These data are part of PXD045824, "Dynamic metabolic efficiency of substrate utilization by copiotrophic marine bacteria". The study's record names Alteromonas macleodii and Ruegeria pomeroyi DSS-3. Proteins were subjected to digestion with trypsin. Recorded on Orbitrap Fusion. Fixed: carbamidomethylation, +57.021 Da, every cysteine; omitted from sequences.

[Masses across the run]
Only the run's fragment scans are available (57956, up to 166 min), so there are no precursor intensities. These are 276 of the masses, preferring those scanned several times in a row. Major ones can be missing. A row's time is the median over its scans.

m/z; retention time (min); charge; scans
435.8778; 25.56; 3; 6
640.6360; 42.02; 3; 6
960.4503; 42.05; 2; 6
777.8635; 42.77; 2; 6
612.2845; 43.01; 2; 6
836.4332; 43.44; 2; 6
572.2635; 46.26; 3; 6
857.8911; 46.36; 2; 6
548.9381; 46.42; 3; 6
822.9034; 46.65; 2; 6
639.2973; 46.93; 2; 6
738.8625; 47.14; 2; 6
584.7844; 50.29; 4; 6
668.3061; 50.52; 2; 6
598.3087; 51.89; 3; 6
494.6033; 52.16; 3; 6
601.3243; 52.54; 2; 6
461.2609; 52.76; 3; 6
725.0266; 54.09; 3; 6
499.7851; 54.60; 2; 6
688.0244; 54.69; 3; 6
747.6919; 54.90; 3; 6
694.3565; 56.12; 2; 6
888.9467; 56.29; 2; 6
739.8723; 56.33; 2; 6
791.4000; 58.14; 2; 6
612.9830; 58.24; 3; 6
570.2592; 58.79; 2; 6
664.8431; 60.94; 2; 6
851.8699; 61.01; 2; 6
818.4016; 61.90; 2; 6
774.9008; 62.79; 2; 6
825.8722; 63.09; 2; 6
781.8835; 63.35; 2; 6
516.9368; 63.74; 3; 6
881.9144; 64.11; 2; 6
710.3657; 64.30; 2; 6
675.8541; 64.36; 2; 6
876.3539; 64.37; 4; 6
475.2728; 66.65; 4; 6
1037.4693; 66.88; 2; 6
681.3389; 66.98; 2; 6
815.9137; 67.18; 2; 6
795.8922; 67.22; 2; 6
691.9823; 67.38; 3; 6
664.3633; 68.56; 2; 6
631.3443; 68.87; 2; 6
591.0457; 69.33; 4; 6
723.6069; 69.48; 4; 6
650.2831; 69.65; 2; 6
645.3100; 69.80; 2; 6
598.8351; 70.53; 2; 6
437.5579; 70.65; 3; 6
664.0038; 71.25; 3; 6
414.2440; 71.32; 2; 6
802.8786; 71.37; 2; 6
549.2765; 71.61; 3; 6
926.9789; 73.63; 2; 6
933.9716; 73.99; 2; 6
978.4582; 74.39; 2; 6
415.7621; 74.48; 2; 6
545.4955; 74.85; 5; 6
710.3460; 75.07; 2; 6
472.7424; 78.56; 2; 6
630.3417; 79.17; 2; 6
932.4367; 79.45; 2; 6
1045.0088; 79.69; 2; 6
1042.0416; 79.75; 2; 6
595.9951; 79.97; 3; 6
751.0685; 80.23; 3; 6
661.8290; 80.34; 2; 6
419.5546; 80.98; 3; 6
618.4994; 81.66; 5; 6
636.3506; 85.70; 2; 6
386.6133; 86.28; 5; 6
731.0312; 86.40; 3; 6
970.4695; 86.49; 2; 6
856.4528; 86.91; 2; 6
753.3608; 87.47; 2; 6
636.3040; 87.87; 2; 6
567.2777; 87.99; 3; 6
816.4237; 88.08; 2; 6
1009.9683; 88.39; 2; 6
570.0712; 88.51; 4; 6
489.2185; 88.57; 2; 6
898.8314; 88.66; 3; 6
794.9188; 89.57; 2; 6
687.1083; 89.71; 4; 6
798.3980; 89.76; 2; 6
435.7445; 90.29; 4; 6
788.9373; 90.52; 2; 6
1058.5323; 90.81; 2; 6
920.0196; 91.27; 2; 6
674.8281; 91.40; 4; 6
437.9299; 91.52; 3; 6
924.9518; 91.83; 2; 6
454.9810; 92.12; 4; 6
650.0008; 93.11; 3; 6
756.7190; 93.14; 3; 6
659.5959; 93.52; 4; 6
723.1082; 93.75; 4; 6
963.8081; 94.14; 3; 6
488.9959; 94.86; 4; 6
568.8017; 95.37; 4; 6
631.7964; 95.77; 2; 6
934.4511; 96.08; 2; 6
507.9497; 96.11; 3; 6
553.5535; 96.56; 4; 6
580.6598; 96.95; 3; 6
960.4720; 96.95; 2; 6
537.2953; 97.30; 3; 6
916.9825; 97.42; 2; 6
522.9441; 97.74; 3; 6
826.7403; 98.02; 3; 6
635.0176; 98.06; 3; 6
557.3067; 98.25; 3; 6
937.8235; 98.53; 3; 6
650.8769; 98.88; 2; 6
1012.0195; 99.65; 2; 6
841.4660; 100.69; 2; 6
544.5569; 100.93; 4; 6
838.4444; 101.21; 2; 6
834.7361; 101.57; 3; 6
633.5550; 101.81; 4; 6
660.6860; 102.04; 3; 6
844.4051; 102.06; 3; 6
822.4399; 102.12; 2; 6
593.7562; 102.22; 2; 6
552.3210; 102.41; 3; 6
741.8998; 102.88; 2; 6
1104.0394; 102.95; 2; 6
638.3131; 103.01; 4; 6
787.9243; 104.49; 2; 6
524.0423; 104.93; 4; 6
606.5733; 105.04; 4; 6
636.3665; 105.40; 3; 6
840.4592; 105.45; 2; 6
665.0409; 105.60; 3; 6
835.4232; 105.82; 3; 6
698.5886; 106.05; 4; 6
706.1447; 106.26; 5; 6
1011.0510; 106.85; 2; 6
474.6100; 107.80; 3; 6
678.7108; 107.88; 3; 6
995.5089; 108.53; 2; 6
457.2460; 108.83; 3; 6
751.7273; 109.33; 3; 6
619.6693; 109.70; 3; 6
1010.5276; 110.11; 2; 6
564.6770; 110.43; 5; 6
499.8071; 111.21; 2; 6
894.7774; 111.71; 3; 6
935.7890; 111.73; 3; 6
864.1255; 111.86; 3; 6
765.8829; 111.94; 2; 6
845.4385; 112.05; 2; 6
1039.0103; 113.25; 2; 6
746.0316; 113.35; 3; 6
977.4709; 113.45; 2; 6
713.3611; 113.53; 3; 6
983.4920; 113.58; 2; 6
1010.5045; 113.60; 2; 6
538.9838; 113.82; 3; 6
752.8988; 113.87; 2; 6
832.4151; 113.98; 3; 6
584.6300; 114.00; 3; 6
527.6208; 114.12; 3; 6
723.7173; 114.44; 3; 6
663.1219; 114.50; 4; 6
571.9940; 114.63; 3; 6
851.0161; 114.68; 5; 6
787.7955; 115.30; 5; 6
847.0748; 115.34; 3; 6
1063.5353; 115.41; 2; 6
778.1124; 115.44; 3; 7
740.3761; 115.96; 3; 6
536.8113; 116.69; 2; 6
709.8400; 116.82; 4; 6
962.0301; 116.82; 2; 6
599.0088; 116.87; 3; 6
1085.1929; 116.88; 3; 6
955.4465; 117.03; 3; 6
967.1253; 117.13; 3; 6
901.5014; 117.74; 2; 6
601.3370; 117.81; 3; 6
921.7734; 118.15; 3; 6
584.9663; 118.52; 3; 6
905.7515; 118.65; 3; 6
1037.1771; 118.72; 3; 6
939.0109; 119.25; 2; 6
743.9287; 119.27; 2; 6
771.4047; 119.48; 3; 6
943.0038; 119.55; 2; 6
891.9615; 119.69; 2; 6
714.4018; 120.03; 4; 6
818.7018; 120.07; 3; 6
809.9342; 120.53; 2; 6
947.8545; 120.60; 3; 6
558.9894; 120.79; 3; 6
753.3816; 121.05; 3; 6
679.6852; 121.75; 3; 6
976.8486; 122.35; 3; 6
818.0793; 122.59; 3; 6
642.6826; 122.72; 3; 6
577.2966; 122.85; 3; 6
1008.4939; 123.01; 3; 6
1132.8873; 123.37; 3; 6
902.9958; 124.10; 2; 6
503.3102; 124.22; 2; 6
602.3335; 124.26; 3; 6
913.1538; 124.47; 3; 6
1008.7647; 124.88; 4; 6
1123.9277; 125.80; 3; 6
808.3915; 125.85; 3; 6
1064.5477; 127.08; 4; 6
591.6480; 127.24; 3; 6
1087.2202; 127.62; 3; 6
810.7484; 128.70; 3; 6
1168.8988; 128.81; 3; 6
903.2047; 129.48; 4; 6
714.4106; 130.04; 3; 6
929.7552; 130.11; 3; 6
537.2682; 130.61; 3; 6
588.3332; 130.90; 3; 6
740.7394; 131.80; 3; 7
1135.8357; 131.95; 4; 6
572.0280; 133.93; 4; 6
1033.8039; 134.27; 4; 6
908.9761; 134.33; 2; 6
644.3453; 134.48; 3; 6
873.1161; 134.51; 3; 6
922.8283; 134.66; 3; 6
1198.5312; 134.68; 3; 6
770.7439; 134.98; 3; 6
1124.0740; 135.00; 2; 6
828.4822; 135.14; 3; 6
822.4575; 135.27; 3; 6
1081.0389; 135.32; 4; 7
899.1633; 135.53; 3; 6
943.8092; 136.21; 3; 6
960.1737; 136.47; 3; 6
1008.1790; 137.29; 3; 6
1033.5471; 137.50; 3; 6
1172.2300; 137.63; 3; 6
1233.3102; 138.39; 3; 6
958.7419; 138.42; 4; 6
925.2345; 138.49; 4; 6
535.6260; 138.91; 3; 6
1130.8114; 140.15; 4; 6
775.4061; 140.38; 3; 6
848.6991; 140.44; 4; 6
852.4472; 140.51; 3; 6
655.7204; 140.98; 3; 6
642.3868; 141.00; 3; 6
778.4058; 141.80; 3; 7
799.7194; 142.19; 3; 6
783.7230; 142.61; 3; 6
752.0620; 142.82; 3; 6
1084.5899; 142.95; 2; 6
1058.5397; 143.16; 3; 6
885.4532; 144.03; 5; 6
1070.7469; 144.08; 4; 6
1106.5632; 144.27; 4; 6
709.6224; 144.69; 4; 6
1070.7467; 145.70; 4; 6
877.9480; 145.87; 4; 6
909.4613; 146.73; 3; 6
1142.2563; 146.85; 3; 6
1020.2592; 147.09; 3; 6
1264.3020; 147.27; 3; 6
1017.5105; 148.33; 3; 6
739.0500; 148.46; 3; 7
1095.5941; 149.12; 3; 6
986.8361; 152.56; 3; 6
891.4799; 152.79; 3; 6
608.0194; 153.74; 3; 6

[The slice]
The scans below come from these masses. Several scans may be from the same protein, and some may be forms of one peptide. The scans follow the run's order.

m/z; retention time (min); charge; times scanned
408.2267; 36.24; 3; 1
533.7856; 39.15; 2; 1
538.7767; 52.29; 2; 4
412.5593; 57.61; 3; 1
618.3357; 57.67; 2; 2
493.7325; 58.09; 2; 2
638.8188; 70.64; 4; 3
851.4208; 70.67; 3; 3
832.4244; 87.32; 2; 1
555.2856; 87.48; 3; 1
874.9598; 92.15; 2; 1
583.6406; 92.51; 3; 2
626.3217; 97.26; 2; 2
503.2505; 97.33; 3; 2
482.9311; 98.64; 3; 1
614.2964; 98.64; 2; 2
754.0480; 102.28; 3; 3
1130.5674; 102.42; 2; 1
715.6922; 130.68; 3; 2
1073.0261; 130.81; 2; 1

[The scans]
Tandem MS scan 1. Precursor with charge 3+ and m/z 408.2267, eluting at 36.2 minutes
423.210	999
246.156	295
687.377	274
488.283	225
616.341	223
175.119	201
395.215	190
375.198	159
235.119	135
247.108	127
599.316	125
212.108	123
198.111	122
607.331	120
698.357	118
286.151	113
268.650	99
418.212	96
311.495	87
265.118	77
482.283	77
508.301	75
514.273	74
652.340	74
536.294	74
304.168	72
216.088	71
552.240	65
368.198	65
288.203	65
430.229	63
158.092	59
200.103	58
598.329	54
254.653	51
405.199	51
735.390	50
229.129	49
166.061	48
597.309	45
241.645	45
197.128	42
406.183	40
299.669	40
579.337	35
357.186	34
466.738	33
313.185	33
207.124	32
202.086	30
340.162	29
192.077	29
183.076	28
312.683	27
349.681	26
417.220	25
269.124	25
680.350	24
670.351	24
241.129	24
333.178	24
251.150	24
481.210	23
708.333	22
Matched peaks: y1 +R (175.12) | y2 +A (246.16) | y3 +E (375.20) | y4 +I (488.28) | y5 +Q (616.34) | y6 +A (687.38) | b2 +RE (286.15) | b3 +H (423.21) | b3^2 (212.11) | b4 +I (536.29) | b4^2 (268.65) | b5 +A (607.33) | b5^2 (304.17) | b6 +Q (735.39) | b6^2 (368.20) | y1-NH3 (158.09) | y2-NH3 (229.13) | y3-H2O (357.19) | y5-H2O (598.33) | y5-NH3 (599.32) | y5-H2O^2 (299.67) | y6-NH3 (670.35) | b2-NH3 (269.12) | b3-H2O (405.20) | b3-NH3 (406.18) | a3 (395.22) | a4 (508.30) | a5 (579.34) | AQ internal (200.10) | HI internal (251.15) | IAQ internal (313.19)
Leading candidate: REHIAQIEAR
ID confidence: 0.99

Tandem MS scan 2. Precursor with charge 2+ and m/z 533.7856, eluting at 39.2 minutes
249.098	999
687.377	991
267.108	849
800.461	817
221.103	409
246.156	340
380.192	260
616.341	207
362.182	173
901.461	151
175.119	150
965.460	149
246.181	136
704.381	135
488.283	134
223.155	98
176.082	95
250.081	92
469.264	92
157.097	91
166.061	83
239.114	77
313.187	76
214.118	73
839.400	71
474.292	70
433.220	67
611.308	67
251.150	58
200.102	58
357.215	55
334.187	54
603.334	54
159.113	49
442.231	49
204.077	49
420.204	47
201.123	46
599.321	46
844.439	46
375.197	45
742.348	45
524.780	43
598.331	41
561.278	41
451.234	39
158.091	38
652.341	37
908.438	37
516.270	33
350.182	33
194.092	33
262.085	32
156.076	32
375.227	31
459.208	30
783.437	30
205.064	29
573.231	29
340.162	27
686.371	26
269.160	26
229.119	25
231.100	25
Compared with scan 1, the neutral mass is about 156.10 Da lighter. Recurring here: scan 1's y1, y2, y3, y4, y5 and y6. Moved by the same mass: scan 1's b3 to 267.11 (b2 here), b4 to 380.19 (b3 here), b5 to 451.23 (b4 here).
Matched peaks: y1 +R (175.12) | y2 +A (246.16) | y3 +E (375.20) | y4 +I (488.28) | y5 +Q (616.34) | y6 +A (687.38) | y7 +I (800.46) | y8^2 +H (469.26) | b2 +EH (267.11) | b3 +I (380.19) | b4 +A (451.23) | y1-NH3 (158.09) | y5-H2O (598.33) | y7-NH3 (783.44) | b2-H2O (249.10) | b3-H2O (362.18) | b4-H2O (433.22) | b5-H2O (561.28) | a2 (239.11) | prec-H2O^2 (524.78) | AQ internal (200.10) | HI-CO internal (223.16) | HI internal (251.15) | IAQ internal (313.19) | AQIE internal (442.23)
Leading candidate: EHIAQIEAR
ID confidence: 0.99
Likely also present: VGGM(ox)TEVEVK, charge 2, m/z 532.77; its peaks: b2 (157.10) | b3 (214.12) | y2 (246.18) | y4 (474.29) | y5 (603.33) | y6 (704.38) | y8 (908.44) | y9 (965.46)

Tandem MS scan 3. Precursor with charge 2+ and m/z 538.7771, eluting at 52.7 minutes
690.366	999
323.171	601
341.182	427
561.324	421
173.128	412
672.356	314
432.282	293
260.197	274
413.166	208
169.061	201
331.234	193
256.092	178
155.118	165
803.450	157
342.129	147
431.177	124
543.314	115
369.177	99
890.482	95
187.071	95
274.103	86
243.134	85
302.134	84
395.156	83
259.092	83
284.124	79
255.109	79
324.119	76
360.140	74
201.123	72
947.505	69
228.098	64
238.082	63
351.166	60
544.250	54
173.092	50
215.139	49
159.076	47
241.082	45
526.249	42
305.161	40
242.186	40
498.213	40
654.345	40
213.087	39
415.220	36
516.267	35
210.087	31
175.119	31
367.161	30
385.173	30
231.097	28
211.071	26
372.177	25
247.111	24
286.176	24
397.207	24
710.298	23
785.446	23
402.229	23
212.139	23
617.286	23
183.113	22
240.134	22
Matched peaks: y2 +LK (260.20) | y3 +A (331.23) | y4 +T (432.28) | y5 +E (561.32) | y6 +E (690.37) | y7 +I (803.45) | y7^2 (402.23) | y8 +S (890.48) | y9 +G (947.51) | b2 +EG (187.07) | b3 +S (274.10) | y2-H2O (242.19) | y5-H2O (543.31) | y6-H2O (672.36) | y7-H2O (785.45) | b2-H2O (169.06) | b3-H2O (256.09) | b4-H2O (369.18) | a2 (159.08) | TA internal (173.09) | SI-CO internal (173.13) | SI-H2O internal (183.11) | SI internal (201.12) | ET-H2O internal (213.09) | IE-CO internal (215.14) | ET internal (231.10) | EE-H2O internal (241.08) | IE internal (243.13) | EE internal (259.09) | ETA-H2O internal (284.12) | TAL internal (286.18) | ETA internal (302.13) | EET-H2O internal (342.13) | EET internal (360.14) | IEE internal (372.18) | ETAL internal (415.22) | EETA internal (431.18)
Leading candidate: EGSIEETALK
ID confidence: 0.99

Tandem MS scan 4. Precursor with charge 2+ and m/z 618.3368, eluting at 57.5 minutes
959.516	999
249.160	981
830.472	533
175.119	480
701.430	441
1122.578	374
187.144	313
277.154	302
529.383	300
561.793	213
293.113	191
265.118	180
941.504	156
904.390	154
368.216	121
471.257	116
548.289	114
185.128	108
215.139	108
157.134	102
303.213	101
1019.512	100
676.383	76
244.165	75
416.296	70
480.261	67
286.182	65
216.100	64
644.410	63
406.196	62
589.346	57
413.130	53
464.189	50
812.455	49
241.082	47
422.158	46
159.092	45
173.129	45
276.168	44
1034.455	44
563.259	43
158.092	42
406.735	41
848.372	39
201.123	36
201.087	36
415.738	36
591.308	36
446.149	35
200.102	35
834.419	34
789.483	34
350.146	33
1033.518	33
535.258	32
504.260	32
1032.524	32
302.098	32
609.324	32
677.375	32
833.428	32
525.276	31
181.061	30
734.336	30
Matched peaks: y1 +R (175.12) | y2 +K (303.21) | y3 +I (416.30) | y4 +L (529.38) | y5 +D (644.41) | y6 +G (701.43) | y7 +E (830.47) | y7^2 (415.74) | y8 +E (959.52) | y8^2 (480.26) | y9 +Y (1122.58) | y9^2 (561.79) | b2 +IY (277.15) | b3 +E (406.20) | y1-NH3 (158.09) | y7-H2O (812.46) | y7-H2O^2 (406.74) | y8-H2O (941.50) | y8-H2O^2 (471.26) | a2 (249.16) | prec-H2O^2 (609.32) | YE-CO internal (265.12) | YE internal (293.11) | EGD internal (302.10) | YEE internal (422.16)
Leading candidate: IYEEGDLIKR
ID confidence: 0.99

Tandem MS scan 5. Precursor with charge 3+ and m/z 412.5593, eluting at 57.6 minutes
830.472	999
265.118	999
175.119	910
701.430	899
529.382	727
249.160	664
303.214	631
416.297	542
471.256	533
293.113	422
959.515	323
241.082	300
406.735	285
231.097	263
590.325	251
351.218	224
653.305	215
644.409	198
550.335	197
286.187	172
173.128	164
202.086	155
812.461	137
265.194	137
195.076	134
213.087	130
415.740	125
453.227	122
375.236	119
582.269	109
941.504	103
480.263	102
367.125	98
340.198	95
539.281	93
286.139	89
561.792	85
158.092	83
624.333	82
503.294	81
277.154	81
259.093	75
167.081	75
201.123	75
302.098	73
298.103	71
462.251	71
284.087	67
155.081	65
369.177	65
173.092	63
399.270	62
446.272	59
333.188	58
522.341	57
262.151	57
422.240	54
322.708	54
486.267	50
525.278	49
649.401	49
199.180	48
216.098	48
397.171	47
Same neutral mass as scan 4, in a different charge state and at about the same time. Recurring here: scan 4's y4, y5, y6, y7, y7^2, y8, y8^2 and y9^2.
Matched peaks: y1 +R (175.12) | y2 +K (303.21) | y3 +I (416.30) | y4 +L (529.38) | y4^2 (265.19) | y5 +D (644.41) | y5^2 (322.71) | y6 +G (701.43) | y6^2 (351.22) | y7 +E (830.47) | y7^2 (415.74) | y8 +E (959.52) | y8^2 (480.26) | y9^2 +Y (561.79) | b2 +IY (277.15) | y1-NH3 (158.09) | y2-NH3 (286.19) | y3-NH3 (399.27) | y7-H2O (812.46) | y7-H2O^2 (406.74) | y8-H2O (941.50) | y8-H2O^2 (471.26) | a2 (249.16) | EE-CO internal (231.10) | EE-H2O internal (241.08) | EE internal (259.09) | YE-CO internal (265.12) | EGD-H2O internal (284.09) | GDL internal (286.14) | YE internal (293.11) | EGD internal (302.10)
Leading candidate: IYEEGDLIKR
ID confidence: 0.99

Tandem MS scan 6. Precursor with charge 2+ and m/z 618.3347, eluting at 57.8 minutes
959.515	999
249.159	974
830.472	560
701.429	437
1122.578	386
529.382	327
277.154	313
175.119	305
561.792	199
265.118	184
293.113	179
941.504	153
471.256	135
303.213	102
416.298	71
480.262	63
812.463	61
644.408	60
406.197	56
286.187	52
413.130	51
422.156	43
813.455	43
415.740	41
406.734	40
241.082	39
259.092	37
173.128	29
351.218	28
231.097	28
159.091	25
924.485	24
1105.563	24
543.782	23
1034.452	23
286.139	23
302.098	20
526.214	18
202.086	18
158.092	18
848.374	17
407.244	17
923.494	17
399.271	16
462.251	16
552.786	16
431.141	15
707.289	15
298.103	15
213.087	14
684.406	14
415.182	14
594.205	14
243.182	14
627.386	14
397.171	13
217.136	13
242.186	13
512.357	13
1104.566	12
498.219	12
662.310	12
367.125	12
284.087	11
The same neutral mass as scan 5, at another charge and at about the same time. Recurring here: that scan's y5, y6, y6^2, y7, y7^2, y8, y8^2 and y9^2.
Matched peaks: y1 +R (175.12) | y2 +K (303.21) | y3 +I (416.30) | y4 +L (529.38) | y5 +D (644.41) | y6 +G (701.43) | y6^2 (351.22) | y7 +E (830.47) | y7^2 (415.74) | y8 +E (959.52) | y8^2 (480.26) | y9 +Y (1122.58) | y9^2 (561.79) | b2 +IY (277.15) | b3 +E (406.20) | b6 +EGD (707.29) | y1-NH3 (158.09) | y2-NH3 (286.19) | y3-NH3 (399.27) | y4-NH3 (512.36) | y5-NH3 (627.39) | y6-NH3 (684.41) | y7-H2O (812.46) | y7-H2O^2 (406.73) | y8-H2O (941.50) | y8-H2O^2 (471.26) | y9-H2O (1104.57) | y9-H2O^2 (552.79) | a2 (249.16) | EE-CO internal (231.10) | EE-H2O internal (241.08) | IK internal (242.19) | EE internal (259.09) | YE-CO internal (265.12) | EGD-H2O internal (284.09) | GDL internal (286.14) | YE internal (293.11) | EGD internal (302.10) | EGDL internal (415.18) | YEE internal (422.16) | EEGD internal (431.14)
Leading candidate: IYEEGDLIKR
ID confidence: 0.99

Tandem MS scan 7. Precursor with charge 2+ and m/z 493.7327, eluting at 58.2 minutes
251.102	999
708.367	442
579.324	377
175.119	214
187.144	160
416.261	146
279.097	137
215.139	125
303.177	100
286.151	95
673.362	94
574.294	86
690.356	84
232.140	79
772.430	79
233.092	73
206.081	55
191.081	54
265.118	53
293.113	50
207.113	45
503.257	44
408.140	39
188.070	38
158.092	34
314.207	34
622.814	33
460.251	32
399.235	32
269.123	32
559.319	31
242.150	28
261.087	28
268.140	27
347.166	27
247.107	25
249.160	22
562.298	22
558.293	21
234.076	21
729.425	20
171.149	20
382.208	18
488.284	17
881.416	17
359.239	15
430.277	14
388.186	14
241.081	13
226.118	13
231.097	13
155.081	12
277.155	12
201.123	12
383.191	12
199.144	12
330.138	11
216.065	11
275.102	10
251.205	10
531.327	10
Matched peaks: y1 +R (175.12) | y2 +Q (303.18) | y3 +L (416.26) | y4 +Y (579.32) | y5 +E (708.37) | b2 +DY (279.10) | b3 +E (408.14) | y1-NH3 (158.09) | y2-NH3 (286.15) | y3-NH3 (399.24) | y4-NH3 (562.30) | y5-H2O (690.36) | b2-H2O (261.09) | a2 (251.10) | LQ internal (242.15) | YL-CO internal (249.16) | YE-CO internal (265.12) | YE-H2O internal (275.10) | YL internal (277.16) | YE internal (293.11)
Leading candidate: DYEYLQR
ID confidence: 0.99

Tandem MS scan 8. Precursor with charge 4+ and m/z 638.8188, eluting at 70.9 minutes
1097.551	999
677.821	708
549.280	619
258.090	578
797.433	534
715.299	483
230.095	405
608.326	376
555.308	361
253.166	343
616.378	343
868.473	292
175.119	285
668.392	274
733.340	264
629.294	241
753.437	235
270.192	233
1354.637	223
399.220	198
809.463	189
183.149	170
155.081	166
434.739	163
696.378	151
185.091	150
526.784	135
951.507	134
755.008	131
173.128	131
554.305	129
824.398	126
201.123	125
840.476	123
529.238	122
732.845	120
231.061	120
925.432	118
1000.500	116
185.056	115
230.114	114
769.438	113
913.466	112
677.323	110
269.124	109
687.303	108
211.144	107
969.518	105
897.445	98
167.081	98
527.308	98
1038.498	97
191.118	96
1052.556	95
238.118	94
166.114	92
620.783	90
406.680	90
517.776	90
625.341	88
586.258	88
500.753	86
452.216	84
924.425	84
Matched peaks: y1 +R (175.12) | y6 (616.38) | y7 +H (753.44) | y8 +C (913.47) | y9 +S (1000.50) | y9^2 (500.75) | y10 +P (1097.55) | y10^2 (549.28) | y11^2 +C (629.29) | y12 +P (1354.64) | y12^2 (677.82) | y12^3 (452.22) | b2 +LR (270.19) | b5 +PGM (555.31) | b6 +I (668.39) | b7 +E (797.43) | b7^2 (399.22) | b8 +A (868.47) | b8^2 (434.74) | b9 +T (969.52) | y11-NH3^2 (620.78) | y13-H2O^2 (732.85) | y13-NH3^2 (733.34) | b2-NH3 (253.17) | b9-H2O (951.51) | b10-H2O (1052.56) | b10-H2O^2 (526.78) | a5 (527.31) | a7 (769.44) | a8 (840.48) | PG internal (155.08) | PS-H2O internal (167.08) | PS internal (185.09) | PC-CO internal (230.10) | TQ internal (230.11) | PC internal (258.09)
Leading candidate: LRPGMIEATTQPCPSCHGTGLIR
ID confidence: 0.99
Likely also present: ARGEDGEPIPGNFNAGHDYGTAGLSEEDRR, charge 5, m/z 638.29; its peaks: b5 (529.24) | b6 (586.26) | b7 (715.30) | b9 (925.43)

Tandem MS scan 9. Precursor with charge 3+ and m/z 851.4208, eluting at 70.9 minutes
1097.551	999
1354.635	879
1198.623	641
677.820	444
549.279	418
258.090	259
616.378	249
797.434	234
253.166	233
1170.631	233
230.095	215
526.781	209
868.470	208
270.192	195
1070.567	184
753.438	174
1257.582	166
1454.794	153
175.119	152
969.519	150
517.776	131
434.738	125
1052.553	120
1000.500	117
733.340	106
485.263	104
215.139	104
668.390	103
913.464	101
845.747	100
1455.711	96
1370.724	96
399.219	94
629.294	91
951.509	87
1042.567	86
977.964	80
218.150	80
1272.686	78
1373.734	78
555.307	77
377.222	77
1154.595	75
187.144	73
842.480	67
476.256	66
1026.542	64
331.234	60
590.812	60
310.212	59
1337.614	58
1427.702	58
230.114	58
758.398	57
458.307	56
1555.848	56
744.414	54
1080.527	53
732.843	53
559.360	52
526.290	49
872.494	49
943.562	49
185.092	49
Same neutral mass as scan 8, in a different charge state and at about the same time. Shared peaks include that scan's y7, y8, y9, y10, y10^2, y11^2, y12 and y12^2.
Matched peaks: y1 +R (175.12) | y4 +GLI (458.31) | y5 +T (559.36) | y6 +G (616.38) | y7 +H (753.44) | y7^2 (377.22) | y8 +C (913.46) | y9 +S (1000.50) | y10 +P (1097.55) | y10^2 (549.28) | y11 +C (1257.58) | y11^2 (629.29) | y12 +P (1354.64) | y12^2 (677.82) | b2 +LR (270.19) | b5 +PGM (555.31) | b6 +I (668.39) | b7 +E (797.43) | b7^2 (399.22) | b8 +A (868.47) | b8^2 (434.74) | b9 +T (969.52) | b9^2 (485.26) | b10 +T (1070.57) | b11 +Q (1198.62) | b13 +PC (1455.71) | y10-NH3 (1080.53) | y12-NH3 (1337.61) | y13-H2O^2 (732.84) | y13-NH3^2 (733.34) | b2-NH3 (253.17) | b9-H2O (951.51) | b9-H2O^2 (476.26) | b10-H2O (1052.55) | b10-H2O^2 (526.78) | b11-H2O^2 (590.81) | a10 (1042.57) | a11 (1170.63) | prec-NH3^3 (845.75) | PS internal (185.09) | PC-CO internal (230.10) | TQ internal (230.11) | PC internal (258.09)
Leading candidate: LRPGMIEATTQPCPSCHGTGLIR
ID confidence: 0.99

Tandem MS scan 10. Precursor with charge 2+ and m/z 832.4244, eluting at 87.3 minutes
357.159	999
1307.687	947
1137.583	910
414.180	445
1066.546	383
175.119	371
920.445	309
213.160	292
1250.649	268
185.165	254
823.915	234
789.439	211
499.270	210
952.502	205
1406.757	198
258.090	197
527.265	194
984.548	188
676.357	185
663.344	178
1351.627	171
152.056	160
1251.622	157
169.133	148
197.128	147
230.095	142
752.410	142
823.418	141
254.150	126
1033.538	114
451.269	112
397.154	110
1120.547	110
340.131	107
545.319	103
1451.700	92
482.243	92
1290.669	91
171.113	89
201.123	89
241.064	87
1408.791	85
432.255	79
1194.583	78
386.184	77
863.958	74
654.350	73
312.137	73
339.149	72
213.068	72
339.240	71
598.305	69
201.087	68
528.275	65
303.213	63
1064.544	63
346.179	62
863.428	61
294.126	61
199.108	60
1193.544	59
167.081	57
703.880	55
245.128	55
Matched peaks: y1 +R (175.12) | y2 +K (303.21) | y4 +NQ (545.32) | y5 +M (676.36) | y6 +L (789.44) | y7 +Y (952.50) | y8 +N (1066.55) | y9 +A (1137.58) | y11 +GI (1307.69) | y11^2 (654.35) | y12 +V (1406.76) | y12^2 (703.88) | y13^2 +P (752.41) | b2 +CP (258.09) | b3 +V (357.16) | b4 +G (414.18) | b5 +I (527.27) | b6 +A (598.31) | y9-NH3 (1120.55) | y11-NH3 (1290.67) | b3-H2O (339.15) | a2 (230.10) | a4 (386.18) | a5 (499.27) | prec-H2O^2 (823.42) | prec-NH3^2 (823.92) | PV-CO internal (169.13) | GI internal (171.11) | PV internal (197.13) | PVG internal (254.15)
Leading candidate: CPVGIANYLMNQKR
ID confidence: 0.99
Likely also present: VIVTGCLGAEPDYIR, charge 2, m/z 831.93; its peaks: b2 (213.16) | y3 (451.27) | y5 (663.34) | y7 (863.43) | y8 (920.45) | y12 (1351.63)

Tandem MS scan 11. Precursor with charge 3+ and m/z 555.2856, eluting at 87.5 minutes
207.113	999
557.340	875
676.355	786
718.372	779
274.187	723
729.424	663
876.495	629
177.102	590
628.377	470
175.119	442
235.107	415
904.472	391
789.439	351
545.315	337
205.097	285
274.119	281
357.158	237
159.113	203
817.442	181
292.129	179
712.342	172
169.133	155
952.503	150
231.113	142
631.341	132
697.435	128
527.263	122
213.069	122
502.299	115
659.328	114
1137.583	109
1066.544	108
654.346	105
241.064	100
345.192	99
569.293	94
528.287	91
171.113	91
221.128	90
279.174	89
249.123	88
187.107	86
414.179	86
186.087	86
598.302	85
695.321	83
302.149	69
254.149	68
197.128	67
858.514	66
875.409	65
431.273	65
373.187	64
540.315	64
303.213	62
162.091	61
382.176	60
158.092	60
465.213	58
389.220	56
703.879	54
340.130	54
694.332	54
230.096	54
Same neutral mass as scan 10, in a different charge state and at about the same time. The peaks in common include scan 10's y4, y5, y6, y7, y8, y9, y11^2 and y12^2.
Matched peaks: y1 +R (175.12) | y2 +K (303.21) | y3 +Q (431.27) | y4 +N (545.32) | y5 +M (676.36) | y6 +L (789.44) | y7 +Y (952.50) | y8 +N (1066.54) | y9 +A (1137.58) | y9^2 (569.29) | y11^2 +GI (654.35) | y12^2 +V (703.88) | b3 +CPV (357.16) | b4 +G (414.18) | b5 +I (527.26) | b6 +A (598.30) | b7 +N (712.34) | b8 +Y (875.41) | y1-NH3 (158.09) | y4-NH3 (528.29) | y5-NH3 (659.33) | b7-H2O (694.33) | b7-NH3 (695.32) | a2 (230.10) | PVG internal (254.15)
Leading candidate: CPVGIANYLMNQKR
ID confidence: 0.99
Likely also present: GFSVSELDVR, charge 2, m/z 554.79; its peaks: b2 (205.10) | y2 (274.19) | b3 (292.13) | y4 (502.30) | y5 (631.34) | y6 (718.37) | y7 (817.44) | y8 (904.47)

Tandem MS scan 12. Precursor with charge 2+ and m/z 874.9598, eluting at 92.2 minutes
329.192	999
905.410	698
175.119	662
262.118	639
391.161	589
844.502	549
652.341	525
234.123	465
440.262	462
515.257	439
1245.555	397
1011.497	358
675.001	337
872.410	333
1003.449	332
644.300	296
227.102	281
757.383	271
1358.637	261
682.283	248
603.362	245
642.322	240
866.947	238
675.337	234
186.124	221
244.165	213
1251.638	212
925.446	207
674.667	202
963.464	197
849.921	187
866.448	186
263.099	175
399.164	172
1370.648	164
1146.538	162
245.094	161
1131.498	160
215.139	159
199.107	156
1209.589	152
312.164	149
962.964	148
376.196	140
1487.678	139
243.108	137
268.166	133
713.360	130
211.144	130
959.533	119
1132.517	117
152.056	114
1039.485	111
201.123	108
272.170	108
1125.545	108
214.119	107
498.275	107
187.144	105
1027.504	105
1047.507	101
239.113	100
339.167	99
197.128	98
Matched peaks: y1 +R (175.12) | y5 (603.36) | y7 +QL (844.50) | y8 +D (959.53) | y10 +YE (1251.64) | b2 +NV (214.12) | b4 +QR (498.28) | b7 +YED (905.41) | y3-NH3 (376.20) | a2 (186.12) | prec-NH3^2 (866.45) | prec-NH3^2 13C (866.95)
Leading candidate: NVQRYEDQLPLFAR
ID confidence: 0.90
Likely also present: NFELNQMDIEGEPGR, charge 2, m/z 874.90; its peaks: b2 (262.12) | y3 (329.19) | b3 (391.16) | y5 (515.26) | y6 (644.30) | y7 (757.38) | y8 (872.41) | y9 (1003.45) | y11 (1245.56) | y12 (1358.64) | y13 (1487.68)

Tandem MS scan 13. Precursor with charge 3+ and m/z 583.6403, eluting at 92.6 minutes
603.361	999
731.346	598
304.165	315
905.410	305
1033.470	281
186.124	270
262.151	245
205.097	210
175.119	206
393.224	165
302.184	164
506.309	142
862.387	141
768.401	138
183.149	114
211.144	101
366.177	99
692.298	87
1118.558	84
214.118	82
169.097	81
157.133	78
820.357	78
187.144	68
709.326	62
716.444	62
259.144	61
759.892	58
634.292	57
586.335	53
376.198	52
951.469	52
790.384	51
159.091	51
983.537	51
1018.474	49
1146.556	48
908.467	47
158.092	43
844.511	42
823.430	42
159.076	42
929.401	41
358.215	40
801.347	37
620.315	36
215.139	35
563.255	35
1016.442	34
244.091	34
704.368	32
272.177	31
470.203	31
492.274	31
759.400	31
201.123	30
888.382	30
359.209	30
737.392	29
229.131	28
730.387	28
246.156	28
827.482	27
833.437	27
Same neutral mass as scan 12, in a different charge state and at about the same time. The peaks in common include scan 12's b2, b7, y1, y5 and y7.
Matched peaks: y1 +R (175.12) | y2 +A (246.16) | y3 +F (393.22) | y4 +L (506.31) | y5 +P (603.36) | y5^2 (302.18) | y6 +L (716.44) | y7 +Q (844.51) | y11^2 (704.37) | y12^2 +Q (768.40) | b2 +NV (214.12) | b6 (790.38) | b7 +D (905.41) | b8 +Q (1033.47) | b9 +L (1146.56) | y1-NH3 (158.09) | y2-NH3 (229.13) | y3-NH3 (376.20) | y5-NH3 (586.34) | y7-NH3 (827.48) | y12-H2O^2 (759.40) | y12-NH3^2 (759.89) | b7-NH3 (888.38) | b8-NH3 (1016.44) | a2 (186.12) | a9 (1118.56) | LP-CO internal (183.15) | LP internal (211.14) | DQ internal (244.09)
Leading candidate: NVQRYEDQLPLFAR
ID confidence: 0.99

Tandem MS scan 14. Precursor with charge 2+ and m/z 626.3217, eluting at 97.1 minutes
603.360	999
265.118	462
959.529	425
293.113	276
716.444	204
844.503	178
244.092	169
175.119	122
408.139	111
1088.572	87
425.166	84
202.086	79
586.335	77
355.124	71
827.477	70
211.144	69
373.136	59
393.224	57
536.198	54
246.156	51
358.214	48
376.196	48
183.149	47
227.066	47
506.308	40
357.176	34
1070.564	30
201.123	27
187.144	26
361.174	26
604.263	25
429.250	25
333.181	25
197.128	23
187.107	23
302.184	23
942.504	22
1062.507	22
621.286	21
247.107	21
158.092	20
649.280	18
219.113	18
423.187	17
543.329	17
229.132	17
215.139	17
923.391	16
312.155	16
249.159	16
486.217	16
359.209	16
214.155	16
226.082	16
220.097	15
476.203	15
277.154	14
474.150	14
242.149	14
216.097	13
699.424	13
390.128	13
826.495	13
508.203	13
Against scan 13, this peptide measures about 497.27 Da lighter. The peaks in common include that scan's y1, y2, y3, y4, y5, y5^2, y6 and y7. Moved by the same mass: scan 13's b6 to 293.11 (b2 here), b7 to 408.14 (b3 here), b8 to 536.20 (b4 here), b9 to 649.28 (b5 here).
Matched peaks: y1 +R (175.12) | y2 +A (246.16) | y3 +F (393.22) | y4 +L (506.31) | y5 +P (603.36) | y5^2 (302.18) | y6 +L (716.44) | y7 +Q (844.50) | y8 +D (959.53) | y9 +E (1088.57) | b2 +YE (293.11) | b3 +D (408.14) | b4 +Q (536.20) | b5 +L (649.28) | y1-NH3 (158.09) | y2-NH3 (229.13) | y3-NH3 (376.20) | y5-NH3 (586.34) | y6-NH3 (699.42) | y7-NH3 (827.48) | y8-NH3 (942.50) | y9-H2O (1070.56) | b3-H2O (390.13) | a2 (265.12) | a4 (508.20) | a5 (621.29) | LP-CO internal (183.15) | LP internal (211.14) | QL-CO internal (214.16) | DQ-CO internal (216.10) | FA internal (219.11) | QL internal (242.15) | DQ internal (244.09) | EDQ-H2O internal (355.12) | DQL internal (357.18) | PLF internal (358.21) | EDQ internal (373.14) | PLFA internal (429.25) | EDQL internal (486.22)
Leading candidate: YEDQLPLFAR
ID confidence: 0.99

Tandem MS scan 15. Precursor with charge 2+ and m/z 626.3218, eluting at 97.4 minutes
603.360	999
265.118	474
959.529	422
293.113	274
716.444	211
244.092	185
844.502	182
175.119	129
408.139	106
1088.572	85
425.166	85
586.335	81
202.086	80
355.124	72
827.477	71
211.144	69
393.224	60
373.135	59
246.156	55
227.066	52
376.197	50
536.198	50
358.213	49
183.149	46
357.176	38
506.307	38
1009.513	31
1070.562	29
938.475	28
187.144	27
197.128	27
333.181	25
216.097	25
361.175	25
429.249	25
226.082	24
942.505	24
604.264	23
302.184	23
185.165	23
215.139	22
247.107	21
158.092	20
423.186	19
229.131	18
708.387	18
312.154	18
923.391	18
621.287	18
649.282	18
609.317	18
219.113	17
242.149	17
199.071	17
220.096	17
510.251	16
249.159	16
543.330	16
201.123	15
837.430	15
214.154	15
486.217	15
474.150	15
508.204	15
Same precursor as scan 14 and at about the same time. Shared peaks include scan 14's y3, y4, y5, y5^2, y6, y7, y8 and y9.
Matched peaks: y1 +R (175.12) | y2 +A (246.16) | y3 +F (393.22) | y4 +L (506.31) | y5 +P (603.36) | y5^2 (302.18) | y6 +L (716.44) | y7 +Q (844.50) | y8 +D (959.53) | y9 +E (1088.57) | b2 +YE (293.11) | b3 +D (408.14) | b4 +Q (536.20) | b5 +L (649.28) | y1-NH3 (158.09) | y2-NH3 (229.13) | y3-NH3 (376.20) | y5-NH3 (586.34) | y7-NH3 (827.48) | y8-NH3 (942.51) | y9-H2O (1070.56) | a2 (265.12) | a4 (508.20) | a5 (621.29) | LP-CO internal (183.15) | LP internal (211.14) | QL-CO internal (214.15) | DQ-CO internal (216.10) | FA internal (219.11) | QL internal (242.15) | DQ internal (244.09) | EDQ-H2O internal (355.12) | DQL internal (357.18) | PLF internal (358.21) | EDQ internal (373.14) | PLFA internal (429.25) | EDQL internal (486.22)
Leading candidate: YEDQLPLFAR
ID confidence: 0.99

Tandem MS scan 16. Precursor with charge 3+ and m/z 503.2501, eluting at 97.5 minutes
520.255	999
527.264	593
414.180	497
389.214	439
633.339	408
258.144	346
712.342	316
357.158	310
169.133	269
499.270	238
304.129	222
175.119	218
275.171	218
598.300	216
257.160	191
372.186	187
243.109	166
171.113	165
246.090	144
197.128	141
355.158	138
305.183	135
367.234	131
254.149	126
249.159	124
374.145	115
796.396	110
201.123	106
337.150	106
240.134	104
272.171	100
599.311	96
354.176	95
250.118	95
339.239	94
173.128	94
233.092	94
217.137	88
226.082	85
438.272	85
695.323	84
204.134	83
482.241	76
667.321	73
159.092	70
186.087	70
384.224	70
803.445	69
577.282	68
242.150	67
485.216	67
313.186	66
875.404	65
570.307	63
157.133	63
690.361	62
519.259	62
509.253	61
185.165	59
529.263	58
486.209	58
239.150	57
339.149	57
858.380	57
Relative to scan 10, the neutral mass is about 156.11 Da lighter. Recurring here: that scan's b3, b4, b5 and b6. Moved by the same mass: that scan's y4 to 389.21 (y3 here), y5 to 520.26 (y4 here), y6 to 633.34 (y5 here), y7 to 796.40 (y6 here).
Matched peaks: y2 +QK (275.17) | y3 +N (389.21) | y4 +M (520.26) | y5 +L (633.34) | y6 +Y (796.40) | b3 +CPV (357.16) | b4 +G (414.18) | b5 +I (527.26) | b6 +A (598.30) | b7 +N (712.34) | b8 +Y (875.40) | y2-H2O (257.16) | y2-NH3 (258.14) | y3-NH3 (372.19) | b3-H2O (339.15) | b5-H2O (509.25) | b7-NH3 (695.32) | b8-NH3 (858.38) | a5 (499.27) | a6 (570.31) | PV-CO internal (169.13) | GI internal (171.11) | AN internal (186.09) | PV internal (197.13) | GIA internal (242.15) | NQ internal (243.11) | MN internal (246.09) | PVG internal (254.15) | PVGI internal (367.23) | MNQ internal (374.15) | PVGIA internal (438.27)
Leading candidate: CPVGIANYLMNQK
ID confidence: 0.99

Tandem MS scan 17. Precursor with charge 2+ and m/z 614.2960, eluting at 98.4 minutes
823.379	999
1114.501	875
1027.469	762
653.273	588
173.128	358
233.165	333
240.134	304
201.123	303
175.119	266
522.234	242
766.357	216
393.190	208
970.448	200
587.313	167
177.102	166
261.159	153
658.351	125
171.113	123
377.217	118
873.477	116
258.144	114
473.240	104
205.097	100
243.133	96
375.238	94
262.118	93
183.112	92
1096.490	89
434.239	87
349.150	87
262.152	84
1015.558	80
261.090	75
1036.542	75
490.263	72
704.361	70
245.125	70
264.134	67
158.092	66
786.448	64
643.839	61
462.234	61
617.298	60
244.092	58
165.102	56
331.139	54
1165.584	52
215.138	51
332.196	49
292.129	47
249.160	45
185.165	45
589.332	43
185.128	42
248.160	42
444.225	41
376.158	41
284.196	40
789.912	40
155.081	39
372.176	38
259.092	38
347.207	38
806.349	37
Matched peaks: y1 +R (175.12) | y2 +S (262.15) | y3 +M (393.19) | y4 +E (522.23) | y5 +M (653.27) | y6 +L (766.36) | y7 +G (823.38) | y8 +F (970.45) | y9 +G (1027.47) | y10 +S (1114.50) | b2 +IS (201.12) | b3 +G (258.14) | b5 +FG (462.23) | y1-NH3 (158.09) | y2-NH3 (245.13) | y7-NH3 (806.35) | y10-H2O (1096.49) | b2-H2O (183.11) | b3-H2O (240.13) | b5-H2O (444.23) | a2 (173.13) | a5 (434.24) | GL internal (171.11) | GF-CO internal (177.10) | GF internal (205.10) | ME internal (261.09) | GFG internal (262.12) | SGF internal (292.13) | SGFG internal (349.15)
Leading candidate: ISGFGLMEMSR
ID confidence: 0.99
Likely also present: FLAVLEEYSKAPDVTR, charge 3, m/z 613.33; its peaks: b2 (261.16) | b3 (332.20) | y3 (375.24) | y4 (490.26) | y5 (587.31) | y6 (658.35) | y7 (786.45) | y8 (873.48) | y9 (1036.54) | y10 (1165.58)

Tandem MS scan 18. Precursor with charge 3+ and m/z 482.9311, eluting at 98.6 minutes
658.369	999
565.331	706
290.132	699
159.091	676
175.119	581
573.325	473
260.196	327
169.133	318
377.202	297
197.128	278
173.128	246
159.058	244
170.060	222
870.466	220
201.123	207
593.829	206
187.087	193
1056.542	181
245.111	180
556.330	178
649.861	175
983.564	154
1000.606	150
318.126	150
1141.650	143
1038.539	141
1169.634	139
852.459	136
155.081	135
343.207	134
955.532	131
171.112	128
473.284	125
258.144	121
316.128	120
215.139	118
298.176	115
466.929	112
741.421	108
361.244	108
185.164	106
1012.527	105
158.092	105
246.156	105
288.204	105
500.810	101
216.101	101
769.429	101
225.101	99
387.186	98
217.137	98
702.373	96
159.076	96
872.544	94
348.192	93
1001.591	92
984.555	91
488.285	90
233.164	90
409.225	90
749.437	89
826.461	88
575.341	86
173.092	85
Matched peaks: y2 +LK (260.20) | y3 +T (361.24) | y8 (1000.61) | y8^2 (500.81) | y9^2 +E (565.33) | y10^2 +W (658.37) | b2 +MW (318.13) | y9-H2O^2 (556.33) | y10-NH3^2 (649.86) | a2 (290.13) | immonium W (159.09)
Leading candidate: MWEQIRELTLK
ID confidence: 0.99

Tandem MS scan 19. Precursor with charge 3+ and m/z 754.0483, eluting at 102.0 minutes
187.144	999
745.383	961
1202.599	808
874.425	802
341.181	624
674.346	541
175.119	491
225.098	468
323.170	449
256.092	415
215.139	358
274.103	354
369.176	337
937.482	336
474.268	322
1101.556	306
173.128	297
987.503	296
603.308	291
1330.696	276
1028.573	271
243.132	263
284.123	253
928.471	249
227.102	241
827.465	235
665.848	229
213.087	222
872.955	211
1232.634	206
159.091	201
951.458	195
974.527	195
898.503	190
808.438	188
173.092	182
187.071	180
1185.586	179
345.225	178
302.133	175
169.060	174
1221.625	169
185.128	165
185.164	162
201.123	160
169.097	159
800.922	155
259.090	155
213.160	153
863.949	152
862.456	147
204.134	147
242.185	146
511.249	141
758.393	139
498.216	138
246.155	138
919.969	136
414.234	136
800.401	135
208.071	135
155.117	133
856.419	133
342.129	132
Matched peaks: y1 +R (175.12) | y2 +A (246.16) | y3 +V (345.23) | y4 +E (474.27) | y5 +E (603.31) | y6 +A (674.35) | y7 +A (745.38) | y8 +E (874.43) | y9 +L (987.50) | y10 +N (1101.56) | y11 +T (1202.60) | y12 +K (1330.70) | y12^2 (665.85) | y15^2 +TAL (808.44) | y16^2 +E (872.96) | y17^2 +E (937.48) | b2 +EG (187.07) | b3 +S (274.10) | y8-H2O (856.42) | y16-H2O^2 (863.95) | y17-H2O^2 (928.47) | b2-H2O (169.06) | b3-H2O (256.09) | b4-H2O (369.18) | b5-H2O (498.22) | TA internal (173.09) | SI-CO internal (173.13) | AL internal (185.13) | SI internal (201.12) | IE-CO internal (215.14) | LK internal (242.19) | IE internal (243.13) | EE internal (259.09) | ETA-H2O internal (284.12) | ETA internal (302.13)
Leading candidate: EGSIEETALKTNLEAAEEVAR
ID confidence: 0.99

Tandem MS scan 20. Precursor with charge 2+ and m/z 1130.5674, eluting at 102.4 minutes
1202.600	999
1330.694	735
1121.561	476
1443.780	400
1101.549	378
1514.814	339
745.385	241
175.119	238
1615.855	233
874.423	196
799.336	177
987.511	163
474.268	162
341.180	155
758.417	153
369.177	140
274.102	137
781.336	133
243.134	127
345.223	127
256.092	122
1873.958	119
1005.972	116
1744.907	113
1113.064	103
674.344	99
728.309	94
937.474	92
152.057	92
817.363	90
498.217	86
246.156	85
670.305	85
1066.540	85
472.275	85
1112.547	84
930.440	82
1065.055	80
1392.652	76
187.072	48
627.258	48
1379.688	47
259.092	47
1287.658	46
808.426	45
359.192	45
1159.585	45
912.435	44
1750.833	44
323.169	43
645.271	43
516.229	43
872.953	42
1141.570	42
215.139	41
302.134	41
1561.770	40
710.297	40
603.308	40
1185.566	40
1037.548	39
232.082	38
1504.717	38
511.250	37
The same neutral mass as scan 19, at another charge and at about the same time. Recurring here: scan 19's y8, y9, y10, y11, y12, y15^2, y16^2 and y17^2.
Matched peaks: y1 +R (175.12) | y2 +A (246.16) | y3 +V (345.22) | y4 +E (474.27) | y5 +E (603.31) | y6 +A (674.34) | y7 +A (745.39) | y8 +E (874.42) | y9 +L (987.51) | y10 +N (1101.55) | y11 +T (1202.60) | y12 +K (1330.69) | y13 +L (1443.78) | y14 +A (1514.81) | y15 +T (1615.86) | y15^2 (808.43) | y16 +E (1744.91) | y16^2 (872.95) | y17 +E (1873.96) | y17^2 (937.47) | y19^2 +SI (1037.55) | b2 +EG (187.07) | b3 +S (274.10) | b5 +IE (516.23) | b6 +E (645.27) | b8 +TA (817.36) | b9 +L (930.44) | b11 +KT (1159.59) | y11-NH3 (1185.57) | b3-H2O (256.09) | b4-H2O (369.18) | b5-H2O (498.22) | b6-H2O (627.26) | b7-H2O (728.31) | b8-H2O (799.34) | b9-H2O (912.44) | b11-H2O (1141.57) | prec-H2O^2 (1121.56) | IE-CO internal (215.14) | IE internal (243.13) | EE internal (259.09) | ETA internal (302.13)
Leading candidate: EGSIEETALKTNLEAAEEVAR
ID confidence: 0.99

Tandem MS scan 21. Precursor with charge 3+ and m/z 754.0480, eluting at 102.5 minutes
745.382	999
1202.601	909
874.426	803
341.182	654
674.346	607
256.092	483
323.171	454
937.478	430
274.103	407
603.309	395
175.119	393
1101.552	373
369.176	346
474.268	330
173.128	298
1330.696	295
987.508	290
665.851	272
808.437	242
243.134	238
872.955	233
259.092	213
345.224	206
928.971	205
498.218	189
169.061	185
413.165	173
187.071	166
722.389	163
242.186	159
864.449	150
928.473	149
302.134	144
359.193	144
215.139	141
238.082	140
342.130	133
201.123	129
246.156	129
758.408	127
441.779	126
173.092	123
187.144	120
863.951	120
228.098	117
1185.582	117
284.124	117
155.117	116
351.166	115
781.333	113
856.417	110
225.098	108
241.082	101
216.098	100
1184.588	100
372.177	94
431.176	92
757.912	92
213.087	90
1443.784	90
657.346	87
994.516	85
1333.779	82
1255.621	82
The same precursor as scan 19. The peaks in common include that scan's y9, y10, y11, y12, y12^2, y15^2, y16^2 and y17^2.
Matched peaks: y1 +R (175.12) | y2 +A (246.16) | y3 +V (345.22) | y4 +E (474.27) | y5 +E (603.31) | y6 +A (674.35) | y7 +A (745.38) | y8 +E (874.43) | y9 +L (987.51) | y10 +N (1101.55) | y11 +T (1202.60) | y12 +K (1330.70) | y12^2 (665.85) | y13 +L (1443.78) | y13^2 (722.39) | y14^2 +A (757.91) | y15^2 +T (808.44) | y16^2 +E (872.96) | y17^2 +E (937.48) | b2 +EG (187.07) | b3 +S (274.10) | y8-H2O (856.42) | y11-H2O (1184.59) | y11-NH3 (1185.58) | y16-H2O^2 (863.95) | y16-NH3^2 (864.45) | y17-H2O^2 (928.47) | y17-NH3^2 (928.97) | b2-H2O (169.06) | b3-H2O (256.09) | b4-H2O (369.18) | b5-H2O (498.22) | b12-H2O (1255.62) | TA internal (173.09) | SI-CO internal (173.13) | SI internal (201.12) | IE-CO internal (215.14) | TN internal (216.10) | EE-H2O internal (241.08) | LK internal (242.19) | IE internal (243.13) | EE internal (259.09) | ETA-H2O internal (284.12) | ETA internal (302.13) | IEE internal (372.18) | EETA internal (431.18) | y14^2 13C (758.41)
Leading candidate: EGSIEETALKTNLEAAEEVAR
ID confidence: 0.99

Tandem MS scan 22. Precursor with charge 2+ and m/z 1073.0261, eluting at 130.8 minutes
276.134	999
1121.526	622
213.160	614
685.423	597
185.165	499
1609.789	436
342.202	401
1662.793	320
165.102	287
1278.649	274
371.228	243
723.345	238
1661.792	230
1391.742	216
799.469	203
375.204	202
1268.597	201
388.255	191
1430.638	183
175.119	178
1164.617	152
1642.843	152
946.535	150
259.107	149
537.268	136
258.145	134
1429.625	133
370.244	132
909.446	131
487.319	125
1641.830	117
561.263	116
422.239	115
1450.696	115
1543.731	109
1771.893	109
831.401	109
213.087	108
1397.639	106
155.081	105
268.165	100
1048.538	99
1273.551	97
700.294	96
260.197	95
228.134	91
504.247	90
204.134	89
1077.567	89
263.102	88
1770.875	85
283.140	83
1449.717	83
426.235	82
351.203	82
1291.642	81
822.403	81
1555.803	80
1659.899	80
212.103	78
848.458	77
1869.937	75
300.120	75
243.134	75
Matched peaks: y2 +LK (260.20) | y3 +Q (388.26) | y4 +V (487.32) | y6 +PT (685.42) | y7 +N (799.47) | y8 +F (946.54) | y9 +M (1077.57) | y10 +S (1164.62) | y11 +N (1278.65) | y12 +L (1391.74) | y14 +SY (1641.83) | y15 +E (1770.88) | y16 +V (1869.94) | b2 +FQ (276.13) | b3 +V (375.20) | b4 +E (504.25) | y3-H2O (370.24) | y3-NH3 (371.23) | b2-NH3 (259.11) | PTVQ internal (426.24) | y14 13C (1642.84) | y15 13C (1771.89)
Leading candidate: FQVESYLNSMFNPTVQLK
ID confidence: 0.90

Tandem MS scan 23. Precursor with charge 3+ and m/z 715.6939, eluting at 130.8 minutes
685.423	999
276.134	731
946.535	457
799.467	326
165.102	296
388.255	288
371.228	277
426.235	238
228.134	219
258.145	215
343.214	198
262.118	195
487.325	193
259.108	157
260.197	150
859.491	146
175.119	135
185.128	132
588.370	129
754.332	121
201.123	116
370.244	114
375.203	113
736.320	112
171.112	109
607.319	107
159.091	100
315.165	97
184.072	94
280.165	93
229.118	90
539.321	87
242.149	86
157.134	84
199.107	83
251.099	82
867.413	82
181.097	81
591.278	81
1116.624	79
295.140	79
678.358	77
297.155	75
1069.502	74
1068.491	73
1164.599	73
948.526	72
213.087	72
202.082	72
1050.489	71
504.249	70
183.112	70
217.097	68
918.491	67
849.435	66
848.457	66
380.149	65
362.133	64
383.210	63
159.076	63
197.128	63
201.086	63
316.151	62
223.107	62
Same neutral mass as scan 22, at another charge and at about the same time. The peaks in common include that scan's b4, y2, y3, y4, y6, y7, y8 and y10.
Matched peaks: y2 +LK (260.20) | y3 +Q (388.26) | y4 +V (487.33) | y5 +T (588.37) | y6 +P (685.42) | y6^2 (343.21) | y7 +N (799.47) | y8 +F (946.54) | y10 +SM (1164.60) | b2 +FQ (276.13) | b3 +V (375.20) | b4 +E (504.25) | b5 +S (591.28) | b6 +Y (754.33) | b7 +L (867.41) | b9 +NS (1068.49) | y3-H2O (370.24) | y3-NH3 (371.23) | b2-NH3 (259.11) | b6-H2O (736.32) | b9-H2O (1050.49) | PT-CO internal (171.11) | PT-H2O internal (181.10) | TV-H2O internal (183.11) | NS-H2O internal (184.07) | PT internal (199.11) | TV internal (201.12) | NS internal (202.08) | QV internal (228.13) | VE internal (229.12) | QL internal (242.15) | FN internal (262.12) | LNS-H2O internal (297.16) | LNS internal (315.17) | VES internal (316.15) | PTVQ internal (426.24) | PTVQL internal (539.32) | b9 13C (1069.50)
Leading candidate: FQVESYLNSMFNPTVQLK
ID confidence: 0.99

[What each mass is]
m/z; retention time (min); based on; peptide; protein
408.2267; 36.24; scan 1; REHIAQIEAR; rne
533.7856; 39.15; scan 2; EHIAQIEAR; rne
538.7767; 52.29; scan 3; EGSIEETALK; rne
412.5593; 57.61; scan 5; IYEEGDLIKR; rne
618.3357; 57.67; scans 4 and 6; IYEEGDLIKR; rne
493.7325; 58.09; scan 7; DYEYLQR; rne
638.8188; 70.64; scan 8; LRPGMIEATTQPCPSCHGTGLIR; rne
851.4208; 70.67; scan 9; LRPGMIEATTQPCPSCHGTGLIR; rne
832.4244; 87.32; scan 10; CPVGIANYLMNQKR; rne
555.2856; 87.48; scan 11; CPVGIANYLMNQKR; rne
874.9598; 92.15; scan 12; NVQRYEDQLPLFAR; rne
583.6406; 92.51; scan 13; NVQRYEDQLPLFAR; rne
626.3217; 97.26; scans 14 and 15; YEDQLPLFAR; rne
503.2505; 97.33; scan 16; CPVGIANYLMNQK; rne
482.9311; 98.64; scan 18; MWEQIRELTLK; rne
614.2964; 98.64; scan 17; ISGFGLMEMSR; rne
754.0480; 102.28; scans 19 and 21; EGSIEETALKTNLEAAEEVAR; rne
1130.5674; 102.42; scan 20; EGSIEETALKTNLEAAEEVAR; rne
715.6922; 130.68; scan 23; FQVESYLNSMFNPTVQLK; rne
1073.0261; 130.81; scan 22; FQVESYLNSMFNPTVQLK; rne

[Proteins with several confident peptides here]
- Scans 1, 2, 3, 4, 5, 6, 7, 8, 9, 10, 11, 12, 13, 14, 15, 16, 17, 18, 19, 20, 21, 22 and 23: 14 peptides of Ribonuclease E (rne, Q5LS75). These scans cover residues 377-394, 401-410, 448-479, 505-525, 572-582, 585-607 and 636-658 of its 993 residues.